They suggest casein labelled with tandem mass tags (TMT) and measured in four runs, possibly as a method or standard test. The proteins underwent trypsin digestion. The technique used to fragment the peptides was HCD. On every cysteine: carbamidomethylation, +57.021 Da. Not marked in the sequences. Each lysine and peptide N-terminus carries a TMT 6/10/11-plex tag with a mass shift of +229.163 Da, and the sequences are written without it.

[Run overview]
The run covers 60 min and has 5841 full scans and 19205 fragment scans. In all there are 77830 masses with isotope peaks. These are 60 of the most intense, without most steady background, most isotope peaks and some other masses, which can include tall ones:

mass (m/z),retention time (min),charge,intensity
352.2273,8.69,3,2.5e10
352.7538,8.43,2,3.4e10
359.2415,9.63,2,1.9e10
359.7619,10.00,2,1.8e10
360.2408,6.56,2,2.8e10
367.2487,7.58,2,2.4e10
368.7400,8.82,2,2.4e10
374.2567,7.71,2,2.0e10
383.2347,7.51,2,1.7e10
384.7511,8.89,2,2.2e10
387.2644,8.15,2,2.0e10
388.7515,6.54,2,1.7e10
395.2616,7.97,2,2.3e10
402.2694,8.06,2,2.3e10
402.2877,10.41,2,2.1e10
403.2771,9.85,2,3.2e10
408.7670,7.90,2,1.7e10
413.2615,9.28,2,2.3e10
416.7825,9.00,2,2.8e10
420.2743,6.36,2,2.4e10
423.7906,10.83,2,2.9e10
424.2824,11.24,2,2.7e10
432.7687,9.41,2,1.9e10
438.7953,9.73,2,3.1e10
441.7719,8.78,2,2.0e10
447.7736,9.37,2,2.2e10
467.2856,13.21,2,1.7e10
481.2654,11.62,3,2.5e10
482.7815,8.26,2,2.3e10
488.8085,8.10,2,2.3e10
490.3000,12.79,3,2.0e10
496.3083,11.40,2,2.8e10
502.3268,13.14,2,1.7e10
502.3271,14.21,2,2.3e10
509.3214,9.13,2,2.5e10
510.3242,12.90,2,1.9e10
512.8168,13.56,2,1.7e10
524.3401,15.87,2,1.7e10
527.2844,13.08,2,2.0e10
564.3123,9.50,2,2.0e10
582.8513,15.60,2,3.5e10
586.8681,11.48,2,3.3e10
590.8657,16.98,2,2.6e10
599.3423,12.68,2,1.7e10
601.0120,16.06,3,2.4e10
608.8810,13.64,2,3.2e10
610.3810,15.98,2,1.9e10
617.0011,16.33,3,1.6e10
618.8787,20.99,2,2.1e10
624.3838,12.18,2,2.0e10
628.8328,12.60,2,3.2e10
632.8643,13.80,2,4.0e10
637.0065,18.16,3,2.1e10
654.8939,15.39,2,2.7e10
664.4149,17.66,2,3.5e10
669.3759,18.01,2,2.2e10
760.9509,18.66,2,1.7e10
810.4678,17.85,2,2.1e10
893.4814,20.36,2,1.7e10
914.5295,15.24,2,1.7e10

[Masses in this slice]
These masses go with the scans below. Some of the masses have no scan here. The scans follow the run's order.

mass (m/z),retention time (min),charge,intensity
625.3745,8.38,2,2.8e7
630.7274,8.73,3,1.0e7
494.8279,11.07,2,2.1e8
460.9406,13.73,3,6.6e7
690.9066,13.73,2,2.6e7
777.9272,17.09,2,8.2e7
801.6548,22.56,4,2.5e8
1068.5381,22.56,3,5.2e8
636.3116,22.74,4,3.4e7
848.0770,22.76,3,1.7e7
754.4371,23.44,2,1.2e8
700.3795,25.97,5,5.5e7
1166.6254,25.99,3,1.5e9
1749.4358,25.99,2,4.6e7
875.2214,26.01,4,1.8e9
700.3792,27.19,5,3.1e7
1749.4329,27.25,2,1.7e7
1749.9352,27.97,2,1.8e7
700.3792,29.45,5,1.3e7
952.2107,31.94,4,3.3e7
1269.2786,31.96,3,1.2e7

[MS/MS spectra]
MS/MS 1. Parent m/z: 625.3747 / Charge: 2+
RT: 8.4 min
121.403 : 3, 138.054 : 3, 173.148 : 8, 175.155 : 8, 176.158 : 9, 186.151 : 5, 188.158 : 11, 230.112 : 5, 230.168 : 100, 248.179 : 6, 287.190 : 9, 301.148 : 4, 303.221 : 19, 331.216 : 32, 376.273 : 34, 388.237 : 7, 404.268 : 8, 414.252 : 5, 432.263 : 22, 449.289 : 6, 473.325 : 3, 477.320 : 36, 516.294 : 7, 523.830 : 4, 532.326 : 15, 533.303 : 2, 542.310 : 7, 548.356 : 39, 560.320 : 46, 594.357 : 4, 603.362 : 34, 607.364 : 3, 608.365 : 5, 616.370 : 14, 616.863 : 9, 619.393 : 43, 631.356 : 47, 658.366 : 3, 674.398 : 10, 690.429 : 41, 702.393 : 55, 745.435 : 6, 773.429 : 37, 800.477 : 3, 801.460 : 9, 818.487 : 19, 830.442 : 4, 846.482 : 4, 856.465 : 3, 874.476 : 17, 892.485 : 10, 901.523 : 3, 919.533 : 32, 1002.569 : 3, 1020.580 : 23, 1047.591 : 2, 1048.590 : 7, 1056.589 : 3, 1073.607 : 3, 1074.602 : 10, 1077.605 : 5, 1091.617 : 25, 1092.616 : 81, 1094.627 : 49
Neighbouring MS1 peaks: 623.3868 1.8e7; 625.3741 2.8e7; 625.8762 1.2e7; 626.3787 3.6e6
Proposed sequence: TTQAAATK
P(correct): 99%
Alternative assignments: -
Annotated peaks:
- whole tag, 230.168
- b5, 702.393
- b4, 631.356
- b3, 560.320
- y4, 619.393
- y5, 690.429
- y3, 548.356
- b6, 773.429
- y2, 477.320
- y1, 376.273
- a4, 603.362
- b1, 331.216
- y7, 919.533
- b2, 432.263
- a1, 303.221
- y6, 818.487
- b7, 874.476
- a3, 532.326
- p-H2O^2, 616.370
- a5, 674.398
- p-NH3^2, 616.863
- y6-NH3, 801.460
- a2, 404.268
- b3-H2O, 542.310
- a6, 745.435
- internal TQ, 230.112
- b2-H2O, 414.252
- a7, 846.482
- internal TQA, 301.148
- b7-H2O, 856.465
- y6-H2O, 800.477
- y7-H2O, 901.523

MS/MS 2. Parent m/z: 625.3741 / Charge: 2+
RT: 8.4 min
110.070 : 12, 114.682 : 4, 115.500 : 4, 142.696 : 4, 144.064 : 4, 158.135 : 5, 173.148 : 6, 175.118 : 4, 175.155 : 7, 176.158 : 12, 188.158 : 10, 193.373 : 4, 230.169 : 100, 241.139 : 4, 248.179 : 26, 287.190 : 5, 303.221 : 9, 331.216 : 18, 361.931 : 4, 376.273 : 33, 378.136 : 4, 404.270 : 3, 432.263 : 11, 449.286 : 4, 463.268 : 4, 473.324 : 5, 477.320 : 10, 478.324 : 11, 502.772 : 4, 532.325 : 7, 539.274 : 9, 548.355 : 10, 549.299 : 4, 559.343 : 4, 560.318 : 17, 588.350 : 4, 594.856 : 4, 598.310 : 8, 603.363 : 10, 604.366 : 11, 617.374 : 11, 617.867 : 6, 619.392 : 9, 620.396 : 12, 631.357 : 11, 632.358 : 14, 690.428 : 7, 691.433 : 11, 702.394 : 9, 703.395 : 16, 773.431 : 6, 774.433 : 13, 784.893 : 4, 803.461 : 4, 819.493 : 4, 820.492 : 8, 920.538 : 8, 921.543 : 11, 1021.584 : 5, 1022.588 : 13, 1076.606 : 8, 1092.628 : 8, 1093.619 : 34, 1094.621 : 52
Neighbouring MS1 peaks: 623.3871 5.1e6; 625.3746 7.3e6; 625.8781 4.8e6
Same precursor as scan 1 and at about the same time. Shared peaks include that scan's b4, b5, b6, y1, y2, y3, y4 and y5.
Proposed sequence: TTQAAATK
P(correct): 99%
Alternative assignments: -
Annotated peaks:
- whole tag, 230.169
- y1, 376.273
- b1, 331.216
- b3, 560.318
- b4, 631.357
- b2, 432.263
- y2, 477.320
- a4, 603.363
- y3, 548.355
- a1, 303.221
- b5, 702.394
- y4, 619.392
- a3, 532.325
- y5, 690.428
- b6, 773.431
- a2, 404.270

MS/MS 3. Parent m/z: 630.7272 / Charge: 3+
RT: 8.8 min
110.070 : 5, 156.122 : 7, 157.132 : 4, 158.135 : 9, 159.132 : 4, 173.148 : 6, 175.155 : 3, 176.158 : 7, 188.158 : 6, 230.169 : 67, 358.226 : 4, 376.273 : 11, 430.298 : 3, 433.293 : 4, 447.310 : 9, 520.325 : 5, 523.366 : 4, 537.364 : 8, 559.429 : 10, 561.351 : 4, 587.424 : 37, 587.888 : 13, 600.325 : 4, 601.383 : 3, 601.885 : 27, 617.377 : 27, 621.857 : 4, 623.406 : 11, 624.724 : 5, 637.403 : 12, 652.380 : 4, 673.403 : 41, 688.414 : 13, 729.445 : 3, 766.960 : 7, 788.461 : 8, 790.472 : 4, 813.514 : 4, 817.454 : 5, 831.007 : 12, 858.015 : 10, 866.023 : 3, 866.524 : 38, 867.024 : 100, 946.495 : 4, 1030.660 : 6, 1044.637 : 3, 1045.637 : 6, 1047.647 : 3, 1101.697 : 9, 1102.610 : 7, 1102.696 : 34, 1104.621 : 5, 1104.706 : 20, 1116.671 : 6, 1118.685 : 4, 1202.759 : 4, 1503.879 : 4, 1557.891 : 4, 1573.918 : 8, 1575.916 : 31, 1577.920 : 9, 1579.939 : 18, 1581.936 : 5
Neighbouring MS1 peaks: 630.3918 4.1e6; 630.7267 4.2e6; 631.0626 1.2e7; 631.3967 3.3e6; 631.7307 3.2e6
Proposed sequence: KKEEAPSGK
P(correct): 99%
Alternative assignments: -
Annotated peaks:
- whole tag, 230.169
- b1, 587.424
- y4, 617.377
- b4^2, 601.885
- y5, 688.414
- b5^2, 637.403
- y1, 376.273
- a1, 559.429
- b3^2, 537.364
- p-H2O^3, 624.724
- y6, 817.454
- y3, 520.325
- y8^2, 652.380
- y7, 946.495
- y2, 433.293
- b4, 1202.759
- b7^2, 729.445

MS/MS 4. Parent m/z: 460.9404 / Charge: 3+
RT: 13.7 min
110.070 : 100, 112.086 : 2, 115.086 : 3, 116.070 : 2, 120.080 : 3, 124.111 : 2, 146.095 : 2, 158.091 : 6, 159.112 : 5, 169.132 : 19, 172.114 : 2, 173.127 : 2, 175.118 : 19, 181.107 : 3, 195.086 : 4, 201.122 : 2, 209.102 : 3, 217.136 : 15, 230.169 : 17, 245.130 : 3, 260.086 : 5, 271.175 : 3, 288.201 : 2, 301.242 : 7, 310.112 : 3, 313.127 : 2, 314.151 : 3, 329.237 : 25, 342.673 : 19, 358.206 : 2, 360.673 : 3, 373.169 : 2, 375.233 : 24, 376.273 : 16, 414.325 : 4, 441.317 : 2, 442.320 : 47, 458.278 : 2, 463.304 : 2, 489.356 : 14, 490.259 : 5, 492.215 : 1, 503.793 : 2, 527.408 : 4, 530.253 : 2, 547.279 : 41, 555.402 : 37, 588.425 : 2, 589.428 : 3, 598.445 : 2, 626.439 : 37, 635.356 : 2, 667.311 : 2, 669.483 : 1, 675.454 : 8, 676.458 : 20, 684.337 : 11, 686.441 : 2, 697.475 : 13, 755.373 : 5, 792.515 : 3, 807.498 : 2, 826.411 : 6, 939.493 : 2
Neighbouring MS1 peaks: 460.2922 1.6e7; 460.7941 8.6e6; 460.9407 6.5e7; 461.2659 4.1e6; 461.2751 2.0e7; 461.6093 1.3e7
Proposed sequence: VLIAAHGN[+0.9840]SLR
P(correct): 99%
Alternative assignments: -
Annotated peaks:
- immonium H, 110.070
- b2, 442.320
- y5, 547.279
- b3, 555.402
- b4, 626.439
- b1, 329.237
- y3, 375.233
- y6^2, 342.673
- y1, 175.118
- whole tag, 230.169
- b5, 697.475
- y6, 684.337
- a1, 301.242
- y1-NH3, 158.091
- y8, 826.411
- y7, 755.373
- internal GN[+0.9840]S, 260.086
- y4, 490.259
- a3, 527.408
- a2, 414.325
- internal HG, 195.086
- internal AH-CO, 181.107
- internal AH, 209.102
- internal HGN[+0.9840], 310.112
- y2-NH3, 271.175
- b8^2, 503.793
- y2, 288.201
- y9, 939.493
- immonium R-NH3, 112.086
- internal SL-CO, 173.127
- y5-NH3, 530.253
- a4, 598.445
- y6-NH3, 667.311
- y3-NH3, 358.206
- internal SL, 201.122
- internal GN[+0.9840]SL, 373.169
- a5, 669.483

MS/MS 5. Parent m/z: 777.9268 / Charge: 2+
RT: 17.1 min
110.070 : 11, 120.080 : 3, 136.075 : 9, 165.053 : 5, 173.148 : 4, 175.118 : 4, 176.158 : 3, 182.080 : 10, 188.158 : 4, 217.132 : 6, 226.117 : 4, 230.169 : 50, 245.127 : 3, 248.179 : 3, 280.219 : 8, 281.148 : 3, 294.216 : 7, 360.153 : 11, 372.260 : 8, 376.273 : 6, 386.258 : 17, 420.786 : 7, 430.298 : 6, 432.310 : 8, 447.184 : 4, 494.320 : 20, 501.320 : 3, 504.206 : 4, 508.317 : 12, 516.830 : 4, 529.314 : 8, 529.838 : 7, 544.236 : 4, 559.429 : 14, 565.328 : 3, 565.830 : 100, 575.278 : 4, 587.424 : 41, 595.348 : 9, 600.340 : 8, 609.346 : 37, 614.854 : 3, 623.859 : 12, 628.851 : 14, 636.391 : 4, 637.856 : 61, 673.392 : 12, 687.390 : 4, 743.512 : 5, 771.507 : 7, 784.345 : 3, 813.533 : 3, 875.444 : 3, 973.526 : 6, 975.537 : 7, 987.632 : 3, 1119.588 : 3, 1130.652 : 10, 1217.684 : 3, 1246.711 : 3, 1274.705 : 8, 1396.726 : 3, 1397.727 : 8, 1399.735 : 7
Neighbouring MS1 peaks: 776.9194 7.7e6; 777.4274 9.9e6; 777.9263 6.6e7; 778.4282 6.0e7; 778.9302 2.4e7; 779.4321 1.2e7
Proposed sequence: KPSPFDSGVY
P(correct): 99%
Alternative assignments: -
Annotated peaks:
- b6^2, 565.830
- b8^2, 637.856
- whole tag, 230.169
- b1, 587.424
- b7^2, 609.346
- b8-H2O^2, 628.851
- a1, 559.429
- b5^2, 508.317
- internal PFD, 360.153
- y1, 182.080
- b6, 1130.652
- immonium Y, 136.075
- b8, 1274.705
- b7-H2O^2, 600.340
- b3, 771.507
- internal PF-CO, 217.132
- a3, 743.512
- internal PSPFD, 544.236
- internal SPFD, 447.184
- b9^2, 687.390
- internal PFDSG, 504.206
- b7, 1217.684
- immonium F, 120.080
- y7, 784.345
- a8, 1246.711
- internal PF, 245.127
- y2, 281.148

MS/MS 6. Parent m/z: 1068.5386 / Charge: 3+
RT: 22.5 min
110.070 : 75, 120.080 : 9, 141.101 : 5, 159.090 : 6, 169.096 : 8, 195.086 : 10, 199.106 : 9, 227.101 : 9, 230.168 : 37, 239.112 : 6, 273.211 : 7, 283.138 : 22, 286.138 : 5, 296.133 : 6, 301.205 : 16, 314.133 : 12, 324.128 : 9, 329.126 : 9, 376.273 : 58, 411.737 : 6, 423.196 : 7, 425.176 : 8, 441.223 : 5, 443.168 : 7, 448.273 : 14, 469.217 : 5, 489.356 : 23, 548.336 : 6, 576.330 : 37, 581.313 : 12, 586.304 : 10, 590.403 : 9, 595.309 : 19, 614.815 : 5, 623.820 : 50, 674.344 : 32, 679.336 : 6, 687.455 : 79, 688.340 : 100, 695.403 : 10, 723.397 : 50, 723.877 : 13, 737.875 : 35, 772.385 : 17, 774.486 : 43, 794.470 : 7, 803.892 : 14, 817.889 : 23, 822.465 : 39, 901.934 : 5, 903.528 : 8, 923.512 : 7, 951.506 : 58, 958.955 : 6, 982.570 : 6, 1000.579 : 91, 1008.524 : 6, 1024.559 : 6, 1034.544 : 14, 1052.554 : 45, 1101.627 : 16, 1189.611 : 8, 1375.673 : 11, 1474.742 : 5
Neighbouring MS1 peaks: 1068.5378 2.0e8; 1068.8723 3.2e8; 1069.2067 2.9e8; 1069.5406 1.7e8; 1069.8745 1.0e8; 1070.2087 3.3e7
Proposed sequence: AFQFVETHGEVCPANWTPESPTIK
P(correct): 99%
Alternative assignments: -
Annotated peaks:
- b10^2, 688.340
- y7, 1000.579
- y4, 687.455
- immonium H, 110.070
- y1, 376.273
- b6, 951.506
- b9^2, 623.820
- b4, 723.397
- b7, 1052.554
- y5, 774.486
- b5, 822.465
- b3, 576.330
- whole tag, 230.168
- b11^2, 737.875
- b12^2, 817.889
- y2, 489.356
- internal PAN, 283.138
- b8^2, 595.309
- b1, 301.205
- y8, 1101.627
- b7-H2O, 1034.544
- b2, 448.273
- internal PES, 314.133
- b10, 1375.673
- a4, 695.403
- b8-H2O^2, 586.304
- internal HG, 195.086
- internal CPA, 329.126
- immonium F, 120.080
- internal PE, 227.101
- internal HGE, 324.128
- y3, 590.403
- internal TP, 199.106
- y6, 903.528
- internal ETHG, 425.176
- internal PA, 169.096
- b8, 1189.611
- a5, 794.470
- internal HGEV, 423.196
- a1, 273.211
- a6, 923.512
- internal CPAN, 443.168
- internal THG, 296.133
- b10-H2O^2, 679.336
- internal TH, 239.112
- a3, 548.336
- b15^2, 958.955
- a7, 1024.559
- y7-H2O, 982.570
- immonium W, 159.090
- b9-H2O^2, 614.815
- b14^2, 901.934
- internal GEV, 286.138
- internal PANW, 469.217
- b11, 1474.742
- internal PA-CO, 141.101

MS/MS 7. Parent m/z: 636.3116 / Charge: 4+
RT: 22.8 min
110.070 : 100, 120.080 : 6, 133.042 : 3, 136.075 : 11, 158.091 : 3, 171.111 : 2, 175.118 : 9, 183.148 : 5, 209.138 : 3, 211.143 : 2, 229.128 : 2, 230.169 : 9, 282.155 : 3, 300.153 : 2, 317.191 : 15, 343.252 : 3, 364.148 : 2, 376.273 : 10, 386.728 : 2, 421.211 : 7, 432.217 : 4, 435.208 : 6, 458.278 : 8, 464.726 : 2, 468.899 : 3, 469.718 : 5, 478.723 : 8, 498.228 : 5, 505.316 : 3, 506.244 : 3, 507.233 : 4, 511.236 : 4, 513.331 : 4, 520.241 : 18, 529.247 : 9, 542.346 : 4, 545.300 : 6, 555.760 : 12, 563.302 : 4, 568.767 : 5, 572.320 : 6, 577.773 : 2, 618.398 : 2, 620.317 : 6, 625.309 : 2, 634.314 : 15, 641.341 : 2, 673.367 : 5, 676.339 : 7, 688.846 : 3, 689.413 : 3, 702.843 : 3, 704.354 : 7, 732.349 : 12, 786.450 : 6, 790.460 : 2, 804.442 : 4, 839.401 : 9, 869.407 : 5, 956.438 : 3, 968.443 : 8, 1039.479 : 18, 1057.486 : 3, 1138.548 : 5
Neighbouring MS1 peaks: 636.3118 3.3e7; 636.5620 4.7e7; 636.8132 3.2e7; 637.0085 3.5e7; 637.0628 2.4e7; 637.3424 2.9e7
Proposed sequence: LDNCHSTPLHVAEYMLDAAR
P(correct): 99%
Alternative assignments: -
Annotated peaks:
- immonium H, 110.070
- y9, 1039.479
- y9^2, 520.241
- y3, 317.191
- b9^2, 634.314
- b4, 732.349
- immonium Y, 136.075
- b7^2, 529.247
- whole tag, 230.169
- y7, 839.401
- y1, 175.118
- b2, 458.278
- b6^2, 478.723
- y8, 968.443
- a4, 704.354
- y6, 676.339
- y5, 545.300
- b3, 572.320
- b5^2, 435.208
- b6-H2O^2, 469.718
- b8-H2O^2, 568.767
- y10, 1138.548
- internal PL-CO, 183.148
- b5, 869.407
- y4, 432.217
- y9-H2O^2, 511.236
- b10^2, 702.843
- b7, 1057.486
- y1-NH3, 158.091
- b10^3, 468.899
- b1, 343.252
- immonium C(cam), 133.042
- b6, 956.438
- b9-H2O^2, 625.309
- internal PL, 211.143
- internal AEY, 364.148
- y2-NH3, 229.128
- internal VA, 171.111
- internal VAE, 300.153
- b8^2, 577.773

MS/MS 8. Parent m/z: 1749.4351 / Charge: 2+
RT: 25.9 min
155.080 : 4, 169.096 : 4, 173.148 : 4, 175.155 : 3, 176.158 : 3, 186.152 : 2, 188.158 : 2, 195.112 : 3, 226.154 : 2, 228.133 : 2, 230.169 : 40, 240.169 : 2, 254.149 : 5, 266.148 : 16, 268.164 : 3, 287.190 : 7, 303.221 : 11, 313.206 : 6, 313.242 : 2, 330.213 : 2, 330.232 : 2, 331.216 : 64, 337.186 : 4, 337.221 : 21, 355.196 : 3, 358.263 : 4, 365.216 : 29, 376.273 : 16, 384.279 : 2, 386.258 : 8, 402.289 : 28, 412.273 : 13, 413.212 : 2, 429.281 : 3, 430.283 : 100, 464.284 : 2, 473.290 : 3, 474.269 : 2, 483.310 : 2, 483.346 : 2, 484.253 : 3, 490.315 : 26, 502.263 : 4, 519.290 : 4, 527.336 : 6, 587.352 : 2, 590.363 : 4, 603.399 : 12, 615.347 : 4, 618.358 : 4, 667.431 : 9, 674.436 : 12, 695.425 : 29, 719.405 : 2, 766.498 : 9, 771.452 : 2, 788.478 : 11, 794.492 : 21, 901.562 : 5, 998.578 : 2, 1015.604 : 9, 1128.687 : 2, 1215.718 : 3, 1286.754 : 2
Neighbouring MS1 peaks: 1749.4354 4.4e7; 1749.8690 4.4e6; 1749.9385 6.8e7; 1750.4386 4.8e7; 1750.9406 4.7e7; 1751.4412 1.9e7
Proposed sequence: TVPPAVPGVTFLSGGQSEEEASINLNAINK
P(correct): 99%
Alternative assignments: -
Annotated peaks:
- b2, 430.283
- b1, 331.216
- whole tag, 230.169
- internal VPPA, 365.216
- b5, 695.425
- a2, 402.289
- y2, 490.315
- b6, 794.492
- y1, 376.273
- internal PPA, 266.148
- b2-H2O, 412.273
- y3, 603.399
- y4, 674.436
- y5, 788.478
- a1, 303.221
- y7, 1015.604
- a5, 667.431
- a6, 766.498
- b3, 527.336
- y6, 901.562
- internal VPG, 254.149
- internal PGVTF, 502.263
- internal PGVTFL, 615.347
- internal PA, 169.096
- internal PG, 155.080
- y1-H2O, 358.263
- internal PPAVPG, 519.290
- internal PP, 195.112
- internal PAV, 268.164
- internal PGVT, 355.196
- y9, 1215.718
- y2-NH3, 473.290
- y8, 1128.687
- y10, 1286.754
- y5-NH3, 771.452
- internal NLNA, 413.212
- internal IN, 228.133
- y7-NH3, 998.578

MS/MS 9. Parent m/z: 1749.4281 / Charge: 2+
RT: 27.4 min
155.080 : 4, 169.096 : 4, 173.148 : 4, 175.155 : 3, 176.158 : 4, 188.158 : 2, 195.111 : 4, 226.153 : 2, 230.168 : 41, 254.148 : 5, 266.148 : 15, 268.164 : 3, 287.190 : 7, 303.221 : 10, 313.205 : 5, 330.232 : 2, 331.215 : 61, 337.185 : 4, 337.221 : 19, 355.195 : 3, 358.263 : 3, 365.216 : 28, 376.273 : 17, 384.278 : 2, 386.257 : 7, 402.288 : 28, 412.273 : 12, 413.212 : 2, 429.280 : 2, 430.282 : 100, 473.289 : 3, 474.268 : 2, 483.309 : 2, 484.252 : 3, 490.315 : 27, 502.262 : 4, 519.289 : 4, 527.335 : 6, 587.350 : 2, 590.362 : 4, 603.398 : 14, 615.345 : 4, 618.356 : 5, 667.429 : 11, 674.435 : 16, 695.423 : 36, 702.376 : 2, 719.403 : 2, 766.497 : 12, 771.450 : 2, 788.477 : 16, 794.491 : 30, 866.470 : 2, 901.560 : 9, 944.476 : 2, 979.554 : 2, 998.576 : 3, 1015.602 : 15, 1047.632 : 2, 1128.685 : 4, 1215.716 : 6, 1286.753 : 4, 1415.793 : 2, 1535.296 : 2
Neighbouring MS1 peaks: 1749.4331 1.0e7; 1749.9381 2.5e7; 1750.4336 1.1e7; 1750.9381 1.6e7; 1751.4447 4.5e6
Same precursor as scan 8, but 2 min later. The peaks in common include scan 8's y3, y4, y5, y6, y7, y8, y9 and y10.
Proposed sequence: TVPPAVPGVTFLSGGQSEEEASINLNAINK
P(correct): 99%
Alternative assignments: -
Annotated peaks:
- b2, 430.282
- b1, 331.215
- whole tag, 230.168
- b5, 695.423
- b6, 794.491
- internal VPPA, 365.216
- a2, 402.288
- y2, 490.315
- y1, 376.273
- y5, 788.477
- y4, 674.435
- internal PPA, 266.148
- y7, 1015.602
- y3, 603.398
- a6, 766.497
- b2-H2O, 412.273
- a5, 667.429
- a1, 303.221
- y6, 901.560
- b3, 527.335
- y9, 1215.716
- internal VPG, 254.148
- internal PGVTF, 502.262
- y10, 1286.753
- internal PGVTFL, 615.345
- y8, 1128.685
- internal PPAVPG, 519.289
- internal PG, 155.080
- internal PA, 169.096
- internal PP, 195.111
- internal PAV, 268.164
- y1-H2O, 358.263
- internal PGVT, 355.195
- y7-NH3, 998.576
- y2-NH3, 473.289
- y5-NH3, 771.450
- internal NLNA, 413.212
- b9, 1047.632
- y11, 1415.793

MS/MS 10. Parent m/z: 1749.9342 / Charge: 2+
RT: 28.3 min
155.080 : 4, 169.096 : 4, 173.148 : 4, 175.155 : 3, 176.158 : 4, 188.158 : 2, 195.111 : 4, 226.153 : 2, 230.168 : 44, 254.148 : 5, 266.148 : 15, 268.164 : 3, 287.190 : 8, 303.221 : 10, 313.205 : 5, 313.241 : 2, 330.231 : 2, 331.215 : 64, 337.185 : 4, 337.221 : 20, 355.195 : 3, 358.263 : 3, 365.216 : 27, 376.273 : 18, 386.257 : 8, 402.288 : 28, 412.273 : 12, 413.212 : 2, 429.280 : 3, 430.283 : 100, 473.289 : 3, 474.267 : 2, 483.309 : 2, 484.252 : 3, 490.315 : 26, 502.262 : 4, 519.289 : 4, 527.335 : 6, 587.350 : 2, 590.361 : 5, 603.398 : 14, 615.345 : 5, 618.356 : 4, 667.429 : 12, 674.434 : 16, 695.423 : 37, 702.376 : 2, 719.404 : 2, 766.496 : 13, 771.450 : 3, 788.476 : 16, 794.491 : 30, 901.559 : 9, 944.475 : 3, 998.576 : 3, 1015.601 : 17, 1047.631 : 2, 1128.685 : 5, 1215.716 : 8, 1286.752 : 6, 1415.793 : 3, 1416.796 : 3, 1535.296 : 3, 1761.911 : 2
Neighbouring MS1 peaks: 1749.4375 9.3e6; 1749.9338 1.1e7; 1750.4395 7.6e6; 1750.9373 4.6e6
Proposed sequence: TVPPAVPGVTFLSGGQSEEEASINLNAINK selected as M+1
P(correct): 80%
Alternative assignments: another sequence or form [20%]
Annotated peaks:
- b2, 430.283
- b1, 331.215
- whole tag, 230.168
- b5, 695.423
- b6, 794.491
- a2, 402.288
- internal VPPA, 365.216
- y2, 490.315
- y1, 376.273
- y7, 1015.601
- y5, 788.476
- y4, 674.434
- internal PPA, 266.148
- y3, 603.398
- a6, 766.496
- b2-H2O, 412.273
- a5, 667.429
- a1, 303.221
- y6, 901.559
- y9, 1215.716
- b3, 527.335
- y10, 1286.752
- y8, 1128.685
- internal PGVTFL, 615.345
- internal VPG, 254.148
- internal PGVTF, 502.262
- internal PA, 169.096
- internal PPAVPG, 519.289
- internal PG, 155.080
- internal PP, 195.111
- y7-NH3, 998.576
- internal PGVT, 355.195
- y1-H2O, 358.263
- internal PAV, 268.164
- y2-NH3, 473.289
- y11 isotope, 1416.796
- y11, 1415.793
- y5-NH3, 771.450
- b9, 1047.631
- internal NLNA, 413.212

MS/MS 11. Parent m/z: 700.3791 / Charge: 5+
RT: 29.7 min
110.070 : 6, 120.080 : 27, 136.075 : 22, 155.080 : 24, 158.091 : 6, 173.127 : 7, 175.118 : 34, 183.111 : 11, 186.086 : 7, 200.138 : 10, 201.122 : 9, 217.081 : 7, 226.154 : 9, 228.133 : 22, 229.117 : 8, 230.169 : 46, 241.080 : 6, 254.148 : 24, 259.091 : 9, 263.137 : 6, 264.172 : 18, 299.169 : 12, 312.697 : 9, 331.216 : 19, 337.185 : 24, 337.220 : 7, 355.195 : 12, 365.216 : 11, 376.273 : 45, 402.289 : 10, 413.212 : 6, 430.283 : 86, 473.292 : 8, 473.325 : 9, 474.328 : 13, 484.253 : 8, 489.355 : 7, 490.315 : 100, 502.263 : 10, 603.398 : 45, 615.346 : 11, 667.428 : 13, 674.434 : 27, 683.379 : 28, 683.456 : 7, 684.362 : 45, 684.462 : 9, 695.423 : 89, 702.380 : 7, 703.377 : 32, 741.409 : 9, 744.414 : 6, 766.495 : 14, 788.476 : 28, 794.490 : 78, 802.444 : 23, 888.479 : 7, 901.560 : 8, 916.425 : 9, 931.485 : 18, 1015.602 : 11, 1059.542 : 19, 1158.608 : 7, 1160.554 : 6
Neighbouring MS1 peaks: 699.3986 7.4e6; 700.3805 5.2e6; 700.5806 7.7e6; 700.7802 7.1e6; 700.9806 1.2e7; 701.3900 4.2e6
The same neutral mass as scan 8, at another charge, but 4 min later. The peaks in common include scan 8's b6, y1, y2, y3, y4, y5, y6 and y7.
Proposed sequence: TVPPAVPGVTFLSGGQSEEEASINLNAINK
P(correct): 90%
Alternative assignments: -
Annotated peaks:
- y2, 490.315
- b5, 695.423
- b2, 430.283
- b6, 794.490
- whole tag, 230.169
- y1, 376.273
- y3, 603.398
- y5, 788.476
- y4, 674.434
- immonium F, 120.080
- internal VPG, 254.148
- internal PG, 155.080
- internal IN, 228.133
- b1, 331.216
- a6, 766.495
- a5, 667.428
- internal LNA, 299.169
- internal PGVT, 355.195
- internal VPPA, 365.216
- y7, 1015.602
- internal PGVTFL, 615.346
- internal VT-H2O, 183.111
- internal IN-CO, 200.138
- internal PGVTF, 502.263
- a2, 402.289
- internal VT, 201.122
- internal EE, 259.091
- y6, 901.560
- y2-NH3, 473.292
- internal VT-CO, 173.127
- internal SE, 217.081
- internal GQ, 186.086
- internal EE-H2O, 241.080
- internal NLNA, 413.212
- internal GQ-CO, 158.091

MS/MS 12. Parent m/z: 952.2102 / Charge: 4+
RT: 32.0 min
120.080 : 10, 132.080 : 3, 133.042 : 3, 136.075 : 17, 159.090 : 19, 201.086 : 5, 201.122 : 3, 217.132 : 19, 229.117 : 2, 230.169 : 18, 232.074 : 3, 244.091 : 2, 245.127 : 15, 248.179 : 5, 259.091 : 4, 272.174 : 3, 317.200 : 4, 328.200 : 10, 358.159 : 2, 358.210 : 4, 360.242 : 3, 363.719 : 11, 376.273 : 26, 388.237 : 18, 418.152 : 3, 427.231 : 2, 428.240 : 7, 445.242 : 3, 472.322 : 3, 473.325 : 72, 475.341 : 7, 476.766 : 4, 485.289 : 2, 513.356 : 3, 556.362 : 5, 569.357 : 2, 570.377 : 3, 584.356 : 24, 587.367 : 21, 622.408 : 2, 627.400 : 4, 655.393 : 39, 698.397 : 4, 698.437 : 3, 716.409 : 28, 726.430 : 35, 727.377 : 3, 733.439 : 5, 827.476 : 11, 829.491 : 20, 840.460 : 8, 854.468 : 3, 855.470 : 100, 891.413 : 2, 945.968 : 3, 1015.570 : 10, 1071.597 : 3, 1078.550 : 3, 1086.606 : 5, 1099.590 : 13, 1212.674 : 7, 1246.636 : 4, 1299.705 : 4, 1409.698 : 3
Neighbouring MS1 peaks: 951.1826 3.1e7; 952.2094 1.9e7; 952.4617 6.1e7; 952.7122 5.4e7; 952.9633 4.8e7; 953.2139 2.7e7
Proposed sequence: SAPVAAEPFLSGTSSNYVEEMYCAWLENPK
P(correct): 99%
Alternative assignments: -
Annotated peaks:
- b7, 855.470
- y2, 473.325
- b5, 655.393
- b6, 726.430
- y4, 716.409
- y1, 376.273
- b4, 584.356
- y3, 587.367
- y5, 829.491
- immonium W, 159.090
- internal PF-CO, 217.132
- whole tag, 230.169
- b2, 388.237
- immonium Y, 136.075
- internal PF, 245.127
- b9, 1099.590
- a7, 827.476
- y6, 1015.570
- immonium F, 120.080
- b10, 1212.674
- y7, 1086.606
- a4, 556.362
- internal AE, 201.086
- y8, 1246.636
- b1, 317.200
- y4-H2O, 698.397
- internal PFL, 358.210
- internal EE, 259.091
- a5, 627.400
- b11, 1299.705
- a9, 1071.597
- y9, 1409.698
- internal PFLS, 445.242
- immonium C(cam), 133.042
- internal CAW, 418.152
- internal LS, 201.122
- a2, 360.242
- a6, 698.437
- internal CA, 232.074
- internal EN, 244.091
- internal VE, 229.117
- b3, 485.289
- y3-H2O, 569.357
- internal VEE, 358.159

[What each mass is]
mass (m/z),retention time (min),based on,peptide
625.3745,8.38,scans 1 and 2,TTQAAATK
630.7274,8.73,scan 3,KKEEAPSGK
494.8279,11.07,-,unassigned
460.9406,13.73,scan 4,VLIAAHGN[+0.9840]SLR
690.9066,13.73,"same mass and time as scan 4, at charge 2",VLIAAHGN[+0.9840]SLR
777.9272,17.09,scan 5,KPSPFDSGVY
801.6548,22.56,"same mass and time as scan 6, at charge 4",AFQFVETHGEVCPANWTPESPTIK
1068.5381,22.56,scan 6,AFQFVETHGEVCPANWTPESPTIK
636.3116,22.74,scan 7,LDNCHSTPLHVAEYMLDAAR
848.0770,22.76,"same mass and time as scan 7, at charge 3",LDNCHSTPLHVAEYMLDAAR
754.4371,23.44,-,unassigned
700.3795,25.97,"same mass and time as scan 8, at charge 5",TVPPAVPGVTFLSGGQSEEEASINLNAINK
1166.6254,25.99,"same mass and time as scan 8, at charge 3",TVPPAVPGVTFLSGGQSEEEASINLNAINK
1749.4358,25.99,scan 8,TVPPAVPGVTFLSGGQSEEEASINLNAINK
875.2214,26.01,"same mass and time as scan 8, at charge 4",TVPPAVPGVTFLSGGQSEEEASINLNAINK
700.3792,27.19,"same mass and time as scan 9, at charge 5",TVPPAVPGVTFLSGGQSEEEASINLNAINK
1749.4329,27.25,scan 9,TVPPAVPGVTFLSGGQSEEEASINLNAINK
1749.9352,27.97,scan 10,TVPPAVPGVTFLSGGQSEEEASINLNAINK selected as M+1 (uncertain)
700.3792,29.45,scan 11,TVPPAVPGVTFLSGGQSEEEASINLNAINK
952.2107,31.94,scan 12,SAPVAAEPFLSGTSSNYVEEMYCAWLENPK
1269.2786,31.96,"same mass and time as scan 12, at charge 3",SAPVAAEPFLSGTSSNYVEEMYCAWLENPK